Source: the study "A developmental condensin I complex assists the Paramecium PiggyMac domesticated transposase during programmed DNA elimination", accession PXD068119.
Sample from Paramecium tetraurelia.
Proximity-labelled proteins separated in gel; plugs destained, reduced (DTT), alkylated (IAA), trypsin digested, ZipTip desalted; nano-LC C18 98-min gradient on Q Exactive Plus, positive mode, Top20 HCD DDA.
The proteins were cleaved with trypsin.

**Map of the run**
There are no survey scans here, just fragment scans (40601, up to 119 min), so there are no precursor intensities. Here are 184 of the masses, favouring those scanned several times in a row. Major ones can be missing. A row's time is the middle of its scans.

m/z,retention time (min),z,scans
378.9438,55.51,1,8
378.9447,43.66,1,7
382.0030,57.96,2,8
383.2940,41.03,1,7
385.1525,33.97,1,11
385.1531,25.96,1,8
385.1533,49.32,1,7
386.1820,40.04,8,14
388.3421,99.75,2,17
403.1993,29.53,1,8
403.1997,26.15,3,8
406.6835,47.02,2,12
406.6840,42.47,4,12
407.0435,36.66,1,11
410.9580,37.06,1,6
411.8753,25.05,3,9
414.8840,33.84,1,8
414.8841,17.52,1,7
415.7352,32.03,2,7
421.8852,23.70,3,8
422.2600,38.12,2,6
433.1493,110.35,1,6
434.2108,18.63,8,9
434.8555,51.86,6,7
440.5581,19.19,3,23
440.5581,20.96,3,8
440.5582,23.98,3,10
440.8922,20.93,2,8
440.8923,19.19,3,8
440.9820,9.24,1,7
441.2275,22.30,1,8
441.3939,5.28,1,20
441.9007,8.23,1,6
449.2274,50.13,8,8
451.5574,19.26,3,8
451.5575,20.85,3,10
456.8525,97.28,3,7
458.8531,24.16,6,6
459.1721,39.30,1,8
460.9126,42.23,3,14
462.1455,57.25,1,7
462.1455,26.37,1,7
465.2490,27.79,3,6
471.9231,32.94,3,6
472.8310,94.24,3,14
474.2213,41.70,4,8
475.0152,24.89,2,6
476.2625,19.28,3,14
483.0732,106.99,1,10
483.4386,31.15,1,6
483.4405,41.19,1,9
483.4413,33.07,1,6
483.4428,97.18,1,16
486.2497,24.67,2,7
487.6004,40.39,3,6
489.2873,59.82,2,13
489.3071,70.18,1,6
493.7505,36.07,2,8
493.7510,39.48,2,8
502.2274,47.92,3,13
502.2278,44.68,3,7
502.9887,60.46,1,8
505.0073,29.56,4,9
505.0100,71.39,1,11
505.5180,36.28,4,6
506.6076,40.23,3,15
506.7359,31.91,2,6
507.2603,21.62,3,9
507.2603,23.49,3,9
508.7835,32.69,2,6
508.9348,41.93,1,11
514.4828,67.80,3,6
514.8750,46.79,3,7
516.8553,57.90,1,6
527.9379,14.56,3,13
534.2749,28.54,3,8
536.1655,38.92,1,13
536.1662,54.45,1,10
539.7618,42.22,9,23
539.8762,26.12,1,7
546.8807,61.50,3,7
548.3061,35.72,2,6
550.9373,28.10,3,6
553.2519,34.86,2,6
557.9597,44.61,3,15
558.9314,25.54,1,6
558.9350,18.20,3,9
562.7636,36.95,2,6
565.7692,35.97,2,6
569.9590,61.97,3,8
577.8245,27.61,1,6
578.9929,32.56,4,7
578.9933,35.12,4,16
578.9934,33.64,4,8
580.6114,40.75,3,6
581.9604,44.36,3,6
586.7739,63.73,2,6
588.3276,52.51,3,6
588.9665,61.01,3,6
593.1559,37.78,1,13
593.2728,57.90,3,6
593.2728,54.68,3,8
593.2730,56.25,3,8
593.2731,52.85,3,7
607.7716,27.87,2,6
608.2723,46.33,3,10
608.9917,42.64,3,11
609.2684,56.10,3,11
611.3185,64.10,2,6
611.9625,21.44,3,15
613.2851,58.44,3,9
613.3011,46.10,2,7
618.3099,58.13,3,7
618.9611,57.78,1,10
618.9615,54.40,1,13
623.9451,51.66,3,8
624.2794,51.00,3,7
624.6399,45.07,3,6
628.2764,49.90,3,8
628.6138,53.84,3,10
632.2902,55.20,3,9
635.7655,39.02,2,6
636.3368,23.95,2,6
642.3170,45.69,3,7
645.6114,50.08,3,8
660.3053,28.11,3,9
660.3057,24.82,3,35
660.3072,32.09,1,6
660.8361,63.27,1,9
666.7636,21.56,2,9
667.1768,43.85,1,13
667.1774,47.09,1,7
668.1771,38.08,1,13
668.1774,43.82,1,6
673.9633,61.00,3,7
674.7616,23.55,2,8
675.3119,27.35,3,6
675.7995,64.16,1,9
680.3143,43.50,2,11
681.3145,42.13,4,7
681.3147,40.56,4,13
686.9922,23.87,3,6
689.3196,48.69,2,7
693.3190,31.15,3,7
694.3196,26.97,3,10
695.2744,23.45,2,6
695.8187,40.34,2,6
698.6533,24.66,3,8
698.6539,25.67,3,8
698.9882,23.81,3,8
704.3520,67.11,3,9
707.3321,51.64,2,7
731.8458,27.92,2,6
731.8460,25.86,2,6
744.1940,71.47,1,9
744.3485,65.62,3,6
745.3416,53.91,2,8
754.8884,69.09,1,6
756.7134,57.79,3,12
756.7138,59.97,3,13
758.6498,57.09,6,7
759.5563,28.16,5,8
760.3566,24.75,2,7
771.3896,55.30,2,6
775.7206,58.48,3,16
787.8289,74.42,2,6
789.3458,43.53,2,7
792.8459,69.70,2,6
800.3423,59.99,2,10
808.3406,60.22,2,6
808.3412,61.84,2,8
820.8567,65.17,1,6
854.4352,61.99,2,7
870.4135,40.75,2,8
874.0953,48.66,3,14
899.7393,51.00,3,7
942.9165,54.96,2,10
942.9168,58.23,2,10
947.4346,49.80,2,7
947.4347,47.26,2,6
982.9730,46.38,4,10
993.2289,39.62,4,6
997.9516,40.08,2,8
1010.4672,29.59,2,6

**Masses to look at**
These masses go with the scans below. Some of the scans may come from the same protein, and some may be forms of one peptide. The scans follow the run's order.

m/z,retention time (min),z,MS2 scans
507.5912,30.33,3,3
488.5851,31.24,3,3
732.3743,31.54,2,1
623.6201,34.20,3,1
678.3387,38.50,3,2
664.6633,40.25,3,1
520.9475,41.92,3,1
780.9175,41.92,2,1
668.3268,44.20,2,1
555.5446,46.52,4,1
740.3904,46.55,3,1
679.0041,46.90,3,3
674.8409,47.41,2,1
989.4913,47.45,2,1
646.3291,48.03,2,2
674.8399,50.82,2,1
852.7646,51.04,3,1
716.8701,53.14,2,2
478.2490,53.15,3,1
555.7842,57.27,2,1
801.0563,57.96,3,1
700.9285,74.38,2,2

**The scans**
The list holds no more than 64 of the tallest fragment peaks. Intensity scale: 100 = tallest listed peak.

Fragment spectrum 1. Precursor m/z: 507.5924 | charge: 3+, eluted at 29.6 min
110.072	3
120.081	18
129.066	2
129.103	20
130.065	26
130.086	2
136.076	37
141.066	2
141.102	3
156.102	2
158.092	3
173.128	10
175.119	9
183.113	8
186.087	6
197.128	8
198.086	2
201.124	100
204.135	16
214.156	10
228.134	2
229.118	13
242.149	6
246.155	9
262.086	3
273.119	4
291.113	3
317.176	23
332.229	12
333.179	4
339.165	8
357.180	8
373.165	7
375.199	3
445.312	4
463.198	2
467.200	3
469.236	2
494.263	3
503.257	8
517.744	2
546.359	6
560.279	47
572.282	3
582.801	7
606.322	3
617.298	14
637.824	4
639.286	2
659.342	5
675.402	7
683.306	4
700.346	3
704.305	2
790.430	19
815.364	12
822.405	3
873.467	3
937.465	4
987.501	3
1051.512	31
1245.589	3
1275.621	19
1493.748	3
Fragment assignments: 332.23 is y2 +K[Carbamidomethyl]K, 445.31 is y3 +L, 546.36 is y4 +T, 675.40 is y5 +E, 790.43 is y6 +D, 937.47 is y7 +M[Oxidation], 469.24 is y7++, 1051.51 is y8 +N, 582.80 is y9++ +I, 229.12 is b2 +DL, 357.18 is b3 +Q, 129.10 is y1-H2O, 130.09 is y1-NH3, 873.47 is y7-CH4SO, 517.74 is y8-NH3++, 1275.62 is y10-NH3, 637.82 is y10-H2O++, 339.17 is b3-H2O, 201.12 is a2
Interpretation: DLQINM[Oxidation]DETLK[Carbamidomethyl]K
Estimated confidence: likely
Protein: BDBT FKBP like N-terminal domain-containing protein (GSPATT00002579001, A0DQ62), if the peptide is right

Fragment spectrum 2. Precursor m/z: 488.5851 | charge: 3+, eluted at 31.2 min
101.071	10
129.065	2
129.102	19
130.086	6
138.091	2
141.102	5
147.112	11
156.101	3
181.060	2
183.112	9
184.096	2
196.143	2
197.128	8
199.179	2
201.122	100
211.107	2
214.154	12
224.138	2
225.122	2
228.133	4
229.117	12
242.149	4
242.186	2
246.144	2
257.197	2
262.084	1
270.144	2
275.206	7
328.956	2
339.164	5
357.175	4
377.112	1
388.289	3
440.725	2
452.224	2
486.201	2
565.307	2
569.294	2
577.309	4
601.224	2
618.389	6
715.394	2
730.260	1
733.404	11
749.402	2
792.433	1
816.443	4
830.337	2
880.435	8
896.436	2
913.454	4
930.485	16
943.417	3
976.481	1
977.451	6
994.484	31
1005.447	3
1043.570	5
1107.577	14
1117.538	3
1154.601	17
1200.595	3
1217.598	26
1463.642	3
Fragment assignments: 147.11 is y1 +K, 275.21 is y2 +K, 388.29 is y3 +L, 733.40 is y6 +DET, 880.44 is y7 +M[Oxidation], 440.73 is y7++, 994.48 is y8 +N, 1107.58 is y9 +I, 229.12 is b2 +DL, 357.18 is b3 +Q, 129.10 is y1-H2O, 130.09 is y1-NH3, 257.20 is y2-H2O, 715.39 is y6-H2O, 816.44 is y7-CH4SO, 930.49 is y8-CH4SO, 976.48 is y8-H2O, 977.45 is y8-NH3, 1043.57 is y9-CH4SO, 211.11 is b2-H2O, 339.16 is b3-H2O, 201.12 is a2, 214.15 is internal-LQ-CO, 228.13 is internal-IN, 242.15 is internal-LQ, 242.19 is internal-LK, 262.08 is internal-NM[Oxidation], 377.11 is internal-NM[Oxidation]D, 101.07 is Imm-Q
Interpretation: DLQINM[Oxidation]DETLKK
Estimated confidence: confident
Protein: BDBT FKBP like N-terminal domain-containing protein (GSPATT00002579001, A0DQ62)

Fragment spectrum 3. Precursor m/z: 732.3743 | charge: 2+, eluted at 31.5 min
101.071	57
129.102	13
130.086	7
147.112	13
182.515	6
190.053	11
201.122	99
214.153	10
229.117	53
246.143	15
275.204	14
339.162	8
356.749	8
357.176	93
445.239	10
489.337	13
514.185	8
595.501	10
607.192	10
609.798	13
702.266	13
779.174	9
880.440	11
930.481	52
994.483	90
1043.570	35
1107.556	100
Same neutral mass as scan 2, at another charge and at about the same time. The peaks in common include scan 2's b2, b3, y1, y2, y7, y8 and y9.
Fragment assignments: 147.11 is y1 +K, 275.20 is y2 +K, 489.34 is y4 +TL, 880.44 is y7 +M[Oxidation]DE, 994.48 is y8 +N, 1107.56 is y9 +I, 229.12 is b2 +DL, 357.18 is b3 +Q, 129.10 is y1-H2O, 130.09 is y1-NH3, 930.48 is y8-CH4SO, 1043.57 is y9-CH4SO, 609.80 is y10-NH3++, 339.16 is b3-H2O, 201.12 is a2, 101.07 is Imm-Q
Interpretation: DLQINM[Oxidation]DETLKK
Estimated confidence: confident
Protein: BDBT FKBP like N-terminal domain-containing protein (GSPATT00002579001, A0DQ62)

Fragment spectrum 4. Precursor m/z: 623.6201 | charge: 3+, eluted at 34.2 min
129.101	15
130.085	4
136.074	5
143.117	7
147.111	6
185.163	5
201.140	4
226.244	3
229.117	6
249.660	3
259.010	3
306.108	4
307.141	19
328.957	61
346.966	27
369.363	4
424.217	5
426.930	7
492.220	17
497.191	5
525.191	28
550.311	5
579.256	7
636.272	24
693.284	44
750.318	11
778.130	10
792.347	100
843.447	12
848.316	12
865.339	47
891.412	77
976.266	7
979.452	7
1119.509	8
Fragment assignments: 147.11 is y1 +K, 307.14 is y2 +C[Carbamidomethyl], 492.22 is y4 +GQ, 579.26 is y5 +S, 636.27 is y6 +G, 750.32 is y7 +N, 865.34 is y8 +D, 525.19 is b4, 693.28 is b6 +PA, 792.35 is b7 +V, 891.41 is b8 +V, 129.10 is y1-H2O, 130.09 is y1-NH3, 848.32 is y8-NH3, 229.12 is internal-ID
Interpretation: [Acetyl]-SEEHPAVVIDNGSGQC[Carbamidomethyl]K
Estimated confidence: confident
Protein: Actin 1 isoform 1 (act1-1, Q867E9)

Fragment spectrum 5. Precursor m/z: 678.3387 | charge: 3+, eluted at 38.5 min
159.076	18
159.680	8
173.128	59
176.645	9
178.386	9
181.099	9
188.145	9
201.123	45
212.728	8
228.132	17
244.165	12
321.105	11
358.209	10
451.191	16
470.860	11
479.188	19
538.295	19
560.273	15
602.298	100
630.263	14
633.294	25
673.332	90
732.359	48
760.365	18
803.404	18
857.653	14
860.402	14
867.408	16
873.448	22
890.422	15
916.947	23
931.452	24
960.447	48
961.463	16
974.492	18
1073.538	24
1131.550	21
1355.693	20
Fragment assignments: 244.17 is y2 +PK, 358.21 is y3 +N, 602.30 is y5 +PM[Oxidation], 673.33 is y6 +A, 960.45 is y8 +TE[Carbamidomethyl], 1073.54 is y9 +L, 916.95 is y16++, 201.12 is b2 +VT, 538.30 is y5-CH4SO, 173.13 is a2, 479.19 is internal-PEDH
Interpretation: VTPEDHPALLTE[Carbamidomethyl]APM[Oxidation]NPK
Estimated confidence: possible
Protein: Actin 1 isoform 1 (act1-1, Q867E9), if the peptide is right

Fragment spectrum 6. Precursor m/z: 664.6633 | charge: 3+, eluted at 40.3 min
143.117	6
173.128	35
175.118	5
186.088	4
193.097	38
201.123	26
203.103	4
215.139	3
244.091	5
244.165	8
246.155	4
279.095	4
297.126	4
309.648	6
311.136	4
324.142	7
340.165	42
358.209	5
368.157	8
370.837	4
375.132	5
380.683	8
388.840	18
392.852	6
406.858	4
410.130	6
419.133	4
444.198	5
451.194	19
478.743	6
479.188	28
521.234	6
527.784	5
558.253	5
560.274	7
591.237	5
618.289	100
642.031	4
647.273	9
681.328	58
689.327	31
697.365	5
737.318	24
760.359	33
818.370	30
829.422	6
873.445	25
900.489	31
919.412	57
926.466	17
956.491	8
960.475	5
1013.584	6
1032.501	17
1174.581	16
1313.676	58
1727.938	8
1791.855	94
Fragment assignments: 244.17 is y2 +PK, 358.21 is y3 +N, 521.23 is y4 +M[Dioxidation], 618.29 is y5 +P, 309.65 is y5++, 689.33 is y6 +A, 818.37 is y7 +E, 919.41 is y8 +T, 1032.50 is y9 +L, 1313.68 is y12 +PAL, 1791.86 is y16, 201.12 is b2 +VT, 960.48 is b9, 173.13 is a2, 215.14 is internal-LT, 375.13 is internal-PM[Dioxidation]N, 479.19 is internal-PEDH, 647.27 is internal-PEDHPA
Interpretation: VTPEDHPALLTEAPM[Dioxidation]NPK
Estimated confidence: probable
Protein: Actin 1 isoform 1 (act1-1, Q867E9)

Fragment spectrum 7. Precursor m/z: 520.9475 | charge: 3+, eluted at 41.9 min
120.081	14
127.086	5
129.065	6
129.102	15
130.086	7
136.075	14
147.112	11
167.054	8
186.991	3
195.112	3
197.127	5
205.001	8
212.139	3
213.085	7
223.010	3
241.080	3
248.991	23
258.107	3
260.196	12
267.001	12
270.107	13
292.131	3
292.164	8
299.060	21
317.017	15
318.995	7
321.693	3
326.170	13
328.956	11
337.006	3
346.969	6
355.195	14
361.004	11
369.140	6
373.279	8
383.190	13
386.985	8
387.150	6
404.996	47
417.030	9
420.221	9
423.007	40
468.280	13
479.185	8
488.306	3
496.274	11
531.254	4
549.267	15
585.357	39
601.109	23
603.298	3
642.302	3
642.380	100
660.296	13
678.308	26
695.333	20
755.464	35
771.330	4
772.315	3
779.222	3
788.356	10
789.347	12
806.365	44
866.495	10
Fragment assignments: 147.11 is y1 +K, 260.20 is y2 +L, 373.28 is y3 +I, 488.31 is y4 +D, 585.36 is y5 +P, 642.38 is y6 +G, 321.69 is y6++, 755.46 is y7 +I, 292.16 is b2 +KY, 420.22 is b3 +Q, 549.27 is b4 +E, 678.31 is b5 +E, 806.37 is b6 +Q, 129.10 is y1-H2O, 130.09 is y1-NH3, 866.50 is y8-NH3, 531.25 is b4-H2O, 660.30 is b5-H2O, 788.36 is b6-H2O, 213.09 is internal-PD, 258.11 is internal-QE, 270.11 is internal-GPD, 326.17 is internal-PDI, 369.14 is internal-QEE-H2O, 383.19 is internal-IGPD, 387.15 is internal-QEE, 136.08 is Imm-Y
Interpretation: KYQEEQIGPDILK
Estimated confidence: confident
Protein: BDBT FKBP like N-terminal domain-containing protein (GSPATT00002579001, A0DQ62)

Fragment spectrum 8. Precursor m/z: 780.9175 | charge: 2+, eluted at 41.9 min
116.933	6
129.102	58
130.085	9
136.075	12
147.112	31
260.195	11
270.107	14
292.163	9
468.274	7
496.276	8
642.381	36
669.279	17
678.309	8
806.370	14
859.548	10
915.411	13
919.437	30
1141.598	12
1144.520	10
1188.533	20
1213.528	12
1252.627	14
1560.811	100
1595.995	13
Same neutral mass as scan 7, in a different charge state and at about the same time. Shared peaks include scan 7's b2, b5, b6, y1, y2 and y6.
Fragment assignments: 147.11 is y1 +K, 260.20 is y2 +L, 642.38 is y6, 1141.60 is y10, 292.16 is b2 +KY, 678.31 is b5 +QEE, 806.37 is b6 +Q, 919.44 is b7 +I, 1188.53 is b10 +GPD, 129.10 is y1-H2O, 130.09 is y1-NH3, 1252.63 is y11-NH3, 1560.81 is prec, 270.11 is internal-GPD, 136.08 is Imm-Y
Interpretation: KYQEEQIGPDILK
Estimated confidence: confident
Protein: BDBT FKBP like N-terminal domain-containing protein (GSPATT00002579001, A0DQ62)

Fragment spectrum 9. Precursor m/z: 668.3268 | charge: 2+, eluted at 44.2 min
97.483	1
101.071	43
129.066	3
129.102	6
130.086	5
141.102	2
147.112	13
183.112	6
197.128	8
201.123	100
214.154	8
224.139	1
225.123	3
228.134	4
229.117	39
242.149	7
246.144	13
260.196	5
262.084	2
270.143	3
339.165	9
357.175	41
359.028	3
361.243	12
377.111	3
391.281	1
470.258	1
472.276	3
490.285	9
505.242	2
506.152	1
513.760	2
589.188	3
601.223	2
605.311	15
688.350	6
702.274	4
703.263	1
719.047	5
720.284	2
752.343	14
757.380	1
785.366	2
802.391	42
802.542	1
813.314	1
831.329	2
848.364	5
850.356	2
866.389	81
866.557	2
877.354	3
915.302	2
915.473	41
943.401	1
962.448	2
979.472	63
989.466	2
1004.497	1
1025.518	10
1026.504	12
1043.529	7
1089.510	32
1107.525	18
Relative to scan 2, the neutral mass is about 128.09 Da lighter. Recurring here: scan 2's b2, b3 and y1. Moved by the same mass: that scan's y3 to 260.20 (y2 here), y6 to 605.31 (y5 here), y7 to 752.34 (y6 here), y8 to 866.39 (y7 here), y9 to 979.47 (y8 here).
Fragment assignments: 147.11 is y1 +K, 260.20 is y2 +L, 361.24 is y3 +T, 490.29 is y4 +E, 605.31 is y5 +D, 752.34 is y6 +M[Oxidation], 866.39 is y7 +N, 979.47 is y8 +I, 1107.53 is y9 +Q, 229.12 is b2 +DL, 357.18 is b3 +Q, 470.26 is b4 +I, 129.10 is y1-H2O, 130.09 is y1-NH3, 472.28 is y4-H2O, 688.35 is y6-CH4SO, 802.39 is y7-CH4SO, 915.47 is y8-CH4SO, 962.45 is y8-NH3, 1043.53 is y9-CH4SO, 1089.51 is y9-H2O, 339.17 is b3-H2O, 201.12 is a2, 214.15 is internal-LQ-CO, 228.13 is internal-IN, 242.15 is internal-LQ, 262.08 is internal-NM[Oxidation], 377.11 is internal-NM[Oxidation]D, 506.15 is internal-NM[Oxidation]DE, 101.07 is Imm-Q
Interpretation: DLQINM[Oxidation]DETLK
Estimated confidence: confident
Protein: BDBT FKBP like N-terminal domain-containing protein (GSPATT00002579001, A0DQ62)

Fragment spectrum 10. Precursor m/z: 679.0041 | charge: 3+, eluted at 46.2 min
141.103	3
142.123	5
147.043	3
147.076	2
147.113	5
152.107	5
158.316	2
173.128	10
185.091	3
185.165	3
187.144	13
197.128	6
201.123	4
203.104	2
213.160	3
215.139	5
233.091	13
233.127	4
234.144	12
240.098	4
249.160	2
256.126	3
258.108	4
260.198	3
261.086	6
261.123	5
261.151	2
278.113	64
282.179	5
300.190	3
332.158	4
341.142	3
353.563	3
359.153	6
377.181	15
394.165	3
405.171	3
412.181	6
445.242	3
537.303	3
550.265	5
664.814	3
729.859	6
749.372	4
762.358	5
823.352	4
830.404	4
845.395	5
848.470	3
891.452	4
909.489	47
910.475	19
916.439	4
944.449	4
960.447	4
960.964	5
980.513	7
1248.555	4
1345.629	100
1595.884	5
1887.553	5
Fragment assignments: 147.11 is y1 +K, 234.14 is y2 +S, 762.36 is y6, 1248.56 is y10, 1345.63 is y11 +P, 729.86 is y12++ +L, 278.11 is b2 +YN, 377.18 is b3 +V, 664.81 is y11-NH3++, 261.09 is b2-NH3, 749.37 is b13-NH3++, 173.13 is internal-IS-CO, 185.17 is internal-VI-CO, 201.12 is internal-IS, 213.16 is internal-VI, 282.18 is internal-VIS-H2O, 300.19 is internal-VIS
Interpretation: YNVISLPDNEKIQDD[Carbamidomethyl]SK
Estimated confidence: unlikely
Other candidates: YNVISLPDNEKIQD[Carbamidomethyl]DSK (unlikely)
The fragments leave the site open.
Protein: BDBT FKBP like N-terminal domain-containing protein (GSPATT00002579001, A0DQ62), if the peptide is right

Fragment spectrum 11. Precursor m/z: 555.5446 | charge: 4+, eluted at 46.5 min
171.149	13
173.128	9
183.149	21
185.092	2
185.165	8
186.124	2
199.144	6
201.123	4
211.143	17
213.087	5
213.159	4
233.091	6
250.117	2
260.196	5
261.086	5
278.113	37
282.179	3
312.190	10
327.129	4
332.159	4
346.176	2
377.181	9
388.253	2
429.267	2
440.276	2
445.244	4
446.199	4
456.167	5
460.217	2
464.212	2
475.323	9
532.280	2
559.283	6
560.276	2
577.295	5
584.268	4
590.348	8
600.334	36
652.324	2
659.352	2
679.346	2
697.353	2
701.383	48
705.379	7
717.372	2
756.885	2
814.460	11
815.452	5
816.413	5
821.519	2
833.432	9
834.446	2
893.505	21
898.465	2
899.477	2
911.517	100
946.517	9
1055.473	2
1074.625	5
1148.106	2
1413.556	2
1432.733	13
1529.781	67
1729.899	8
Fragment assignments: 260.20 is y2 +LK, 475.32 is y4 +SK, 590.35 is y5 +D, 705.38 is y6 +D, 833.43 is y7 +Q, 946.52 is y8 +I, 1074.63 is y9 +K, 659.35 is y11++ +NE, 1432.73 is y12 +D, 1529.78 is y13 +P, 1729.90 is y15 +SL, 278.11 is b2 +YN, 377.18 is b3 +V, 577.30 is b5 +IS, 816.41 is y7-NH3, 756.89 is y13-NH3++, 261.09 is b2-NH3, 559.28 is b5-H2O, 560.28 is b5-NH3, 250.12 is a2, 327.13 is internal-PDN, 584.27 is internal-PDNEK, 697.35 is internal-PDNEKI
Interpretation: YNVISLPDNEKIQDDSKLK
Estimated confidence: confident
Protein: BDBT FKBP like N-terminal domain-containing protein (GSPATT00002579001, A0DQ62)
Probable second peptide in the scan: VVPLTPDQLK (2+, m/z 555.33): 199.14 is b2, 388.25 is y3, 600.33 is y5, 701.38 is y6, 814.46 is y7, 911.52 is y8

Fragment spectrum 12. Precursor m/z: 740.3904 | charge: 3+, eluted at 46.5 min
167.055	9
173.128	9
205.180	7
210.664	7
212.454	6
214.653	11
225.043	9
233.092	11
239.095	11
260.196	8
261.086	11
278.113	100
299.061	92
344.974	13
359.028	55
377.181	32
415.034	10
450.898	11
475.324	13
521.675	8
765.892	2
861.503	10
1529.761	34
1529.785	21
Same neutral mass as scan 11, in a different charge state and at about the same time. Shared peaks include that scan's b2, b3, y2, y4 and y13.
Fragment assignments: 260.20 is y2 +LK, 475.32 is y4 +SK, 1529.79 is y13, 278.11 is b2 +YN, 377.18 is b3 +V, 261.09 is b2-NH3
Interpretation: YNVISLPDNEKIQDDSKLK
Estimated confidence: probable
Protein: BDBT FKBP like N-terminal domain-containing protein (GSPATT00002579001, A0DQ62)

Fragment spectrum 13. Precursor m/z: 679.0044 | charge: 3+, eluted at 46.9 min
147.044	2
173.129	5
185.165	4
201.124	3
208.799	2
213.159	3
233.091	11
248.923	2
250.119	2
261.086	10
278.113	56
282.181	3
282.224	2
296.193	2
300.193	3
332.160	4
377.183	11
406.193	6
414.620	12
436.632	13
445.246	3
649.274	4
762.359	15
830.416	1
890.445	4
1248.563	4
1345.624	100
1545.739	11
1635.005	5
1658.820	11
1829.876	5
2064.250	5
Relative to scan 11, this peptide measures about 184.16 Da lighter. Recurring here: scan 11's b2 and b3. Moved by the same mass: that scan's y5 to 406.19 (y3 here), y7 to 649.27 (y5 here), y8 to 762.36 (y6 here), y12 to 1248.56 (y10 here), y13 to 1345.62 (y11 here).
Fragment assignments: 406.19 is y3 +D[Carbamidomethyl]SK, 649.27 is y5 +QD, 762.36 is y6 +I, 890.45 is y7 +K, 1248.56 is y10 +DNE, 1345.62 is y11 +P, 1545.74 is y13 +SL, 1658.82 is y14 +I, 278.11 is b2 +YN, 377.18 is b3 +V, 261.09 is b2-NH3, 250.12 is a2, 173.13 is internal-IS-CO, 185.17 is internal-VI-CO, 201.12 is internal-IS, 213.16 is internal-VI, 282.18 is internal-VIS-H2O, 300.19 is internal-VIS
Interpretation: YNVISLPDNEKIQDD[Carbamidomethyl]SK
Estimated confidence: likely
Protein: BDBT FKBP like N-terminal domain-containing protein (GSPATT00002579001, A0DQ62), if the peptide is right

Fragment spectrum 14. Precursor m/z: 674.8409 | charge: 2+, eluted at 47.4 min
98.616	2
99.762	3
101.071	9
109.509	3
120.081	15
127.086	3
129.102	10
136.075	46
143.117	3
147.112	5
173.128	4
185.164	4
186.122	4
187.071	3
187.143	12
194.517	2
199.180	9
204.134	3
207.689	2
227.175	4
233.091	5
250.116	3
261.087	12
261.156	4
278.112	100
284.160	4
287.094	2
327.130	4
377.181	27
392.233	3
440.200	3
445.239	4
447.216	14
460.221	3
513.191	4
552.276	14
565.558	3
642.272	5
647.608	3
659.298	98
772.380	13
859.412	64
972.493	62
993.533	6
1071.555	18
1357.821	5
Relative to scan 11, this peptide measures about 870.48 Da lighter. Shared peaks include that scan's b2 and b3. Shifted by that mass: that scan's y13 to 659.30 (y5 here), y15 to 859.41 (y7 here).
Fragment assignments: 147.11 is y1 +K, 447.22 is y3 +NE[Carbamidomethyl], 659.30 is y5 +PD, 772.38 is y6 +L, 859.41 is y7 +S, 972.49 is y8 +I, 1071.56 is y9 +V, 278.11 is b2 +YN, 377.18 is b3 +V, 129.10 is y1-H2O, 642.27 is y5-NH3, 261.09 is b2-NH3, 250.12 is a2, 327.13 is internal-PDN, 513.19 is internal-PDNE[Carbamidomethyl], 136.08 is Imm-Y
Interpretation: YNVISLPDNE[Carbamidomethyl]K
Estimated confidence: likely
Protein: BDBT FKBP like N-terminal domain-containing protein (GSPATT00002579001, A0DQ62), if the peptide is right

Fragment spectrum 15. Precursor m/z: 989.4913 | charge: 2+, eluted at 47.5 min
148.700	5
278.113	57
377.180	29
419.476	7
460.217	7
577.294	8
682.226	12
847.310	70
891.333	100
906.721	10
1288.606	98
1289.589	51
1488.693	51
Against scan 11, this peptide measures about 241.18 Da lighter. Recurring here: scan 11's b2, b3 and b5. Shifted by that mass: that scan's y13 to 1288.61 (y11 here), y15 to 1488.69 (y13 here).
Fragment assignments: 1288.61 is y11, 1488.69 is y13 +SL, 278.11 is b2 +YN, 377.18 is b3 +V, 577.29 is b5 +IS
Interpretation: YNVISLPDNEKIQDDSK
Estimated confidence: probable
Protein: BDBT FKBP like N-terminal domain-containing protein (GSPATT00002579001, A0DQ62)

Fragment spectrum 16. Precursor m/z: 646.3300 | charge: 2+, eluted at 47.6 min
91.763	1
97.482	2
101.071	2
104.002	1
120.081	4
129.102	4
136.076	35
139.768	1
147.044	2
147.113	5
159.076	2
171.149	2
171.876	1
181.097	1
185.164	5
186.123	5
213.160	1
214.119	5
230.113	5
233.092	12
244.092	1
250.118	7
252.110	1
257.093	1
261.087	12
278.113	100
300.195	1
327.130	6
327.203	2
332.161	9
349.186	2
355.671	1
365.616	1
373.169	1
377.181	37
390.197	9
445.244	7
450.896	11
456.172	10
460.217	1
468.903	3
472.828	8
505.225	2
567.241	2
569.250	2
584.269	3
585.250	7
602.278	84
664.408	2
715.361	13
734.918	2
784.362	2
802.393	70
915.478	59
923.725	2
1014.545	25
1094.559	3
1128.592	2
Compared with scan 15, this peptide measures about 686.32 Da lighter. The peaks in common include scan 15's b2 and b3. Moved by the same mass: scan 15's y11 to 602.28 (y5 here).
Fragment assignments: 147.11 is y1 +K, 390.20 is y3 +NE, 505.23 is y4 +D, 602.28 is y5 +P, 715.36 is y6 +L, 802.39 is y7 +S, 915.48 is y8 +I, 1014.55 is y9 +V, 1128.59 is y10 +N, 278.11 is b2 +YN, 377.18 is b3 +V, 129.10 is y1-H2O, 373.17 is y3-NH3, 584.27 is y5-H2O, 585.25 is y5-NH3, 261.09 is b2-NH3, 250.12 is a2, 349.19 is a3, 185.16 is internal-VI-CO, 186.12 is internal-NV-CO, 213.16 is internal-VI, 214.12 is internal-NV, 244.09 is internal-NE, 327.13 is internal-PDN, 327.20 is internal-NVI, 456.17 is internal-PDNE, 136.08 is Imm-Y
Interpretation: YNVISLPDNEK
Estimated confidence: confident
Protein: BDBT FKBP like N-terminal domain-containing protein (GSPATT00002579001, A0DQ62)

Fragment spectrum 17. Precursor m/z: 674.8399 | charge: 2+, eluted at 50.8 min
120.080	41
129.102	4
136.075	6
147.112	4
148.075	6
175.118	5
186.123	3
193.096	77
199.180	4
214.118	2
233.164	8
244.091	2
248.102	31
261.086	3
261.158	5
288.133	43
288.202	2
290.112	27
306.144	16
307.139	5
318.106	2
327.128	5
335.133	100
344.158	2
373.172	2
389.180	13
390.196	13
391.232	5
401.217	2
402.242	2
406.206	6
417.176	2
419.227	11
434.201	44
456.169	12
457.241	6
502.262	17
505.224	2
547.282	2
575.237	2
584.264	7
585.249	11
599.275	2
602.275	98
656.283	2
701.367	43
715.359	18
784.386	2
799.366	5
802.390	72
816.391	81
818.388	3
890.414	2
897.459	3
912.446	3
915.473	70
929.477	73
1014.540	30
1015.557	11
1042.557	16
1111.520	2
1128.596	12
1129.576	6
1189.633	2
Compared with scan 16, this peptide measures about 57.02 Da heavier. The peaks in common include that scan's y1, y3, y4, y5, y6, y7, y8 and y9. Shifted by that mass: scan 16's b2 to 335.13, b3 to 434.20.
Fragment assignments: 147.11 is y1 +K, 390.20 is y3 +NE, 505.22 is y4 +D, 602.28 is y5 +P, 715.36 is y6 +L, 802.39 is y7 +S, 915.47 is y8 +I, 1014.54 is y9 +V, 335.13 is b2 +[Carbamidomethyl]-YN, 434.20 is b3 +V, 547.28 is b4 +I, 129.10 is y1-H2O, 373.17 is y3-NH3, 584.26 is y5-H2O, 585.25 is y5-NH3, 784.39 is y7-H2O, 897.46 is y8-H2O, 318.11 is b2-NH3, 417.18 is b3-NH3, 193.10 is a1, 307.14 is a2, 406.21 is a3, 186.12 is internal-NV-CO, 214.12 is internal-NV, 244.09 is internal-NE, 327.13 is internal-PDN, 456.17 is internal-PDNE, 136.08 is Imm-Y
Interpretation: [Carbamidomethyl]-YNVISLPDNEK
Estimated confidence: likely
Protein: BDBT FKBP like N-terminal domain-containing protein (GSPATT00002579001, A0DQ62), if the peptide is right

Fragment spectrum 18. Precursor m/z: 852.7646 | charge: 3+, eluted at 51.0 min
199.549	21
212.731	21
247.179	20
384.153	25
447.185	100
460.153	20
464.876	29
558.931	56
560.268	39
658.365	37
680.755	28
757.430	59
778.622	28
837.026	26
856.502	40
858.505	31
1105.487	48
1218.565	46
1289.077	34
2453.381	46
Fragment assignments: 658.37 is y5, 757.43 is y6 +V, 856.50 is y7 +V, 1105.49 is b10, 1218.57 is b11 +L, 384.15 is internal-PDGN
Interpretation: ESAASNRPYELPDGNVVVIQNQR
Estimated confidence: possible
Protein: a variant or close relative of Actin 1 isoform 1 (act1-1, Q867E9), if the peptide is right

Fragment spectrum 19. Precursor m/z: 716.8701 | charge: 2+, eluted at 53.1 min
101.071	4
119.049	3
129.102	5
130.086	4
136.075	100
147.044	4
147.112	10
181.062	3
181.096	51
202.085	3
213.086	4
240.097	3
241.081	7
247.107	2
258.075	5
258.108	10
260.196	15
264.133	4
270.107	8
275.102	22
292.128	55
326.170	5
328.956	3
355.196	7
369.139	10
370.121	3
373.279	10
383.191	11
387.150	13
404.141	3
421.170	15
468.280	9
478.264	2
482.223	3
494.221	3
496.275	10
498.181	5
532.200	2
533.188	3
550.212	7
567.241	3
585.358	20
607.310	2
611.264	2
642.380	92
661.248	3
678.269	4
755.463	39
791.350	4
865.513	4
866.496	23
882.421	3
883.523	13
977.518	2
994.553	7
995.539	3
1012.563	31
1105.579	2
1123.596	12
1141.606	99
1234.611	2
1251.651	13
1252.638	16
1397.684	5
Relative to scan 8, the neutral mass is about 128.09 Da lighter. Recurring here: that scan's y1, y2, y6 and y10. Moved by the same mass: scan 8's b5 to 550.21 (b4 here), b6 to 678.27 (b5 here), b7 to 791.35 (b6 here).
Fragment assignments: 147.11 is y1 +K, 260.20 is y2 +L, 373.28 is y3 +I, 585.36 is y5 +PD, 642.38 is y6 +G, 755.46 is y7 +I, 883.52 is y8 +Q, 1012.56 is y9 +E, 1141.61 is y10 +E, 292.13 is b2 +YQ, 421.17 is b3 +E, 550.21 is b4 +E, 678.27 is b5 +Q, 791.35 is b6 +I, 129.10 is y1-H2O, 130.09 is y1-NH3, 865.51 is y8-H2O, 866.50 is y8-NH3, 994.55 is y9-H2O, 995.54 is y9-NH3, 1123.60 is y10-H2O, 1251.65 is y11-H2O, 1252.64 is y11-NH3, 275.10 is b2-NH3, 404.14 is b3-NH3, 532.20 is b4-H2O, 533.19 is b4-NH3, 661.25 is b5-NH3, 264.13 is a2, 213.09 is internal-PD, 240.10 is internal-QE-H2O, 258.11 is internal-QE, 270.11 is internal-GPD, 326.17 is internal-PDI, 369.14 is internal-QEE-H2O, 383.19 is internal-IGPD, 387.15 is internal-QEE, 101.07 is Imm-Q, 136.08 is Imm-Y
Interpretation: YQEEQIGPDILK
Estimated confidence: confident
Protein: BDBT FKBP like N-terminal domain-containing protein (GSPATT00002579001, A0DQ62)

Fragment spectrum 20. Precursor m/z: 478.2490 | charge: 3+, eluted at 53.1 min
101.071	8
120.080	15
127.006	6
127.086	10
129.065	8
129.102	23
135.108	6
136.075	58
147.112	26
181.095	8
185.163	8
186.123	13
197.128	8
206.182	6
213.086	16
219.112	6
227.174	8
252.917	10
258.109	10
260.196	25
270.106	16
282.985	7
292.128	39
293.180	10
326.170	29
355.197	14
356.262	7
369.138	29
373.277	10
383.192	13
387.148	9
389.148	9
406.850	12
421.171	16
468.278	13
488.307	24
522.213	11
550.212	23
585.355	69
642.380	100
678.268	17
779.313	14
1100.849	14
Same neutral mass as scan 19, in a different charge state and at about the same time. The peaks in common include that scan's b3, b4, b5, y1, y2, y3, y5 and y6.
Fragment assignments: 147.11 is y1 +K, 260.20 is y2 +L, 373.28 is y3 +I, 488.31 is y4 +D, 585.36 is y5 +P, 293.18 is y5++, 642.38 is y6 +G, 292.13 is b2 +YQ, 421.17 is b3 +E, 550.21 is b4 +E, 678.27 is b5 +Q, 129.10 is y1-H2O, 522.21 is a4, 213.09 is internal-PD, 227.17 is internal-IL, 258.11 is internal-QE, 270.11 is internal-GPD, 326.17 is internal-PDI, 369.14 is internal-QEE-H2O, 383.19 is internal-IGPD, 387.15 is internal-QEE, 101.07 is Imm-Q, 136.08 is Imm-Y
Interpretation: YQEEQIGPDILK
Estimated confidence: confident
Protein: BDBT FKBP like N-terminal domain-containing protein (GSPATT00002579001, A0DQ62)

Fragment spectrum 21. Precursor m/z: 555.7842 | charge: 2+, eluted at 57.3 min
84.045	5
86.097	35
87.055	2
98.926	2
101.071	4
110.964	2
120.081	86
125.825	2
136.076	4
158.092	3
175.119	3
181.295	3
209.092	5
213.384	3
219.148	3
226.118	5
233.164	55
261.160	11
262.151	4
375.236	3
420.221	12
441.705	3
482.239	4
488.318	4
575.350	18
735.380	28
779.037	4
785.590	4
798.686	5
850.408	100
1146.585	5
Fragment assignments: 175.12 is y1 +R, 262.15 is y2 +S, 375.24 is y3 +L, 488.32 is y4 +L, 575.35 is y5 +S, 735.38 is y6 +C[Carbamidomethyl], 850.41 is y7 +D, 261.16 is b2 +FL, 158.09 is y1-NH3, 233.16 is a2, 86.10 is Imm-L/I, 120.08 is Imm-F
Interpretation: FLDC[Carbamidomethyl]SLLSR
Estimated confidence: confident
Protein: Uncharacterized protein (GSPATT00020008001, A0DTG0)

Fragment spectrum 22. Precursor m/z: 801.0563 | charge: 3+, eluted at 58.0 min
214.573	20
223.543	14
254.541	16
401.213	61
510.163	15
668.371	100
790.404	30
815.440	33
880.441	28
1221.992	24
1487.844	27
Fragment assignments: 401.21 is y3 +PER, 668.37 is y6 +PGI, 815.44 is y7 +F, 790.40 is b7
Interpretation: KDLYGNVVM[Oxidation]SGGTTM[Oxidation]FPGIPER
Estimated confidence: possible
Protein: Actin 1 isoform 1 (act1-1, Q867E9), if the peptide is right

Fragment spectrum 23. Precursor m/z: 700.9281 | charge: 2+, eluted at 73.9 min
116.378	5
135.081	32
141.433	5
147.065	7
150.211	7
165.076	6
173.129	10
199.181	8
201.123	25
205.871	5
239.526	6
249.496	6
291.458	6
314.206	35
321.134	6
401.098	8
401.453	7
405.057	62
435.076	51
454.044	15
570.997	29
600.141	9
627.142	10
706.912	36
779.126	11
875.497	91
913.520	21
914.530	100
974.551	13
Fragment assignments: 875.50 is y9, 974.55 is y10 +V, 201.12 is b2 +SI, 314.21 is b3 +I, 173.13 is a2
Interpretation: SIIIVPGYGLAVAK
Estimated confidence: probable
Protein: NAD(P) transhydrogenase, mitochondrial (GSPATT00003120001, A0DYN5)

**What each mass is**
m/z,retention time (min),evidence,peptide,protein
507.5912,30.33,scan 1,DLQINM[Oxidation]DETLK[Carbamidomethyl]K (uncertain),"BDBT FKBP like N-terminal domain-containing protein (A0DQ62), if the peptide is right"
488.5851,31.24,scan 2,DLQINM[Oxidation]DETLKK,BDBT FKBP like N-terminal domain-containing protein (A0DQ62)
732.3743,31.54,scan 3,DLQINM[Oxidation]DETLKK,BDBT FKBP like N-terminal domain-containing protein (A0DQ62)
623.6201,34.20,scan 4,[Acetyl]-SEEHPAVVIDNGSGQC[Carbamidomethyl]K,act1-1
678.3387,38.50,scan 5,VTPEDHPALLTE[Carbamidomethyl]APM[Oxidation]NPK (only a guess),"act1-1, if the peptide is right"
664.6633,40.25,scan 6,VTPEDHPALLTEAPM[Dioxidation]NPK,act1-1
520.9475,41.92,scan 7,KYQEEQIGPDILK,BDBT FKBP like N-terminal domain-containing protein (A0DQ62)
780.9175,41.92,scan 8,KYQEEQIGPDILK,BDBT FKBP like N-terminal domain-containing protein (A0DQ62)
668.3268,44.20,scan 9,DLQINM[Oxidation]DETLK,BDBT FKBP like N-terminal domain-containing protein (A0DQ62)
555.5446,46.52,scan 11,YNVISLPDNEKIQDDSKLK,BDBT FKBP like N-terminal domain-containing protein (A0DQ62)
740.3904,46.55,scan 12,YNVISLPDNEKIQDDSKLK,BDBT FKBP like N-terminal domain-containing protein (A0DQ62)
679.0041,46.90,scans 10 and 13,YNVISLPDNEKIQDD[Carbamidomethyl]SK (uncertain),"BDBT FKBP like N-terminal domain-containing protein (A0DQ62), if the peptide is right"
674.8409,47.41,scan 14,YNVISLPDNE[Carbamidomethyl]K (uncertain),"BDBT FKBP like N-terminal domain-containing protein (A0DQ62), if the peptide is right"
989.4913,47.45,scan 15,YNVISLPDNEKIQDDSK,BDBT FKBP like N-terminal domain-containing protein (A0DQ62)
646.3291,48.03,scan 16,YNVISLPDNEK,BDBT FKBP like N-terminal domain-containing protein (A0DQ62)
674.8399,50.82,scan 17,[Carbamidomethyl]-YNVISLPDNEK (uncertain),"BDBT FKBP like N-terminal domain-containing protein (A0DQ62), if the peptide is right"
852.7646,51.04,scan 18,ESAASNRPYELPDGNVVVIQNQR (uncertain),"a variant or close relative of act1-1, if the peptide is right"
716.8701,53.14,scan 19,YQEEQIGPDILK,BDBT FKBP like N-terminal domain-containing protein (A0DQ62)
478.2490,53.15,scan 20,YQEEQIGPDILK,BDBT FKBP like N-terminal domain-containing protein (A0DQ62)
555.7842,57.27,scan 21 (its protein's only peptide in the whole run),FLDC[Carbamidomethyl]SLLSR,Uncharacterized protein (A0DTG0) (rests on one peptide)
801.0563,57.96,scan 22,KDLYGNVVM[Oxidation]SGGTTM[Oxidation]FPGIPER (uncertain),"act1-1, if the peptide is right"
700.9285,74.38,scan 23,SIIIVPGYGLAVAK,"NAD(P) transhydrogenase, mitochondrial (A0DYN5)"

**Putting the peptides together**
- Scans 2, 3, 7, 8, 9, 11, 12, 15, 16, 19 and 20: 7 peptides of BDBT FKBP like N-terminal domain-containing protein (GSPATT00002579001, A0DQ62). These scans cover residues 30-72 of its 318 residues. Scans 1, 10, 13, 14 and 17 may belong here too.
- Scans 4 and 6: 2 peptides of Actin 1 isoform 1 (act1-1, Q867E9). These scans cover residues 2-18 and 96-113 of its 375 residues. Scans 5, 18 and 22 may belong here too.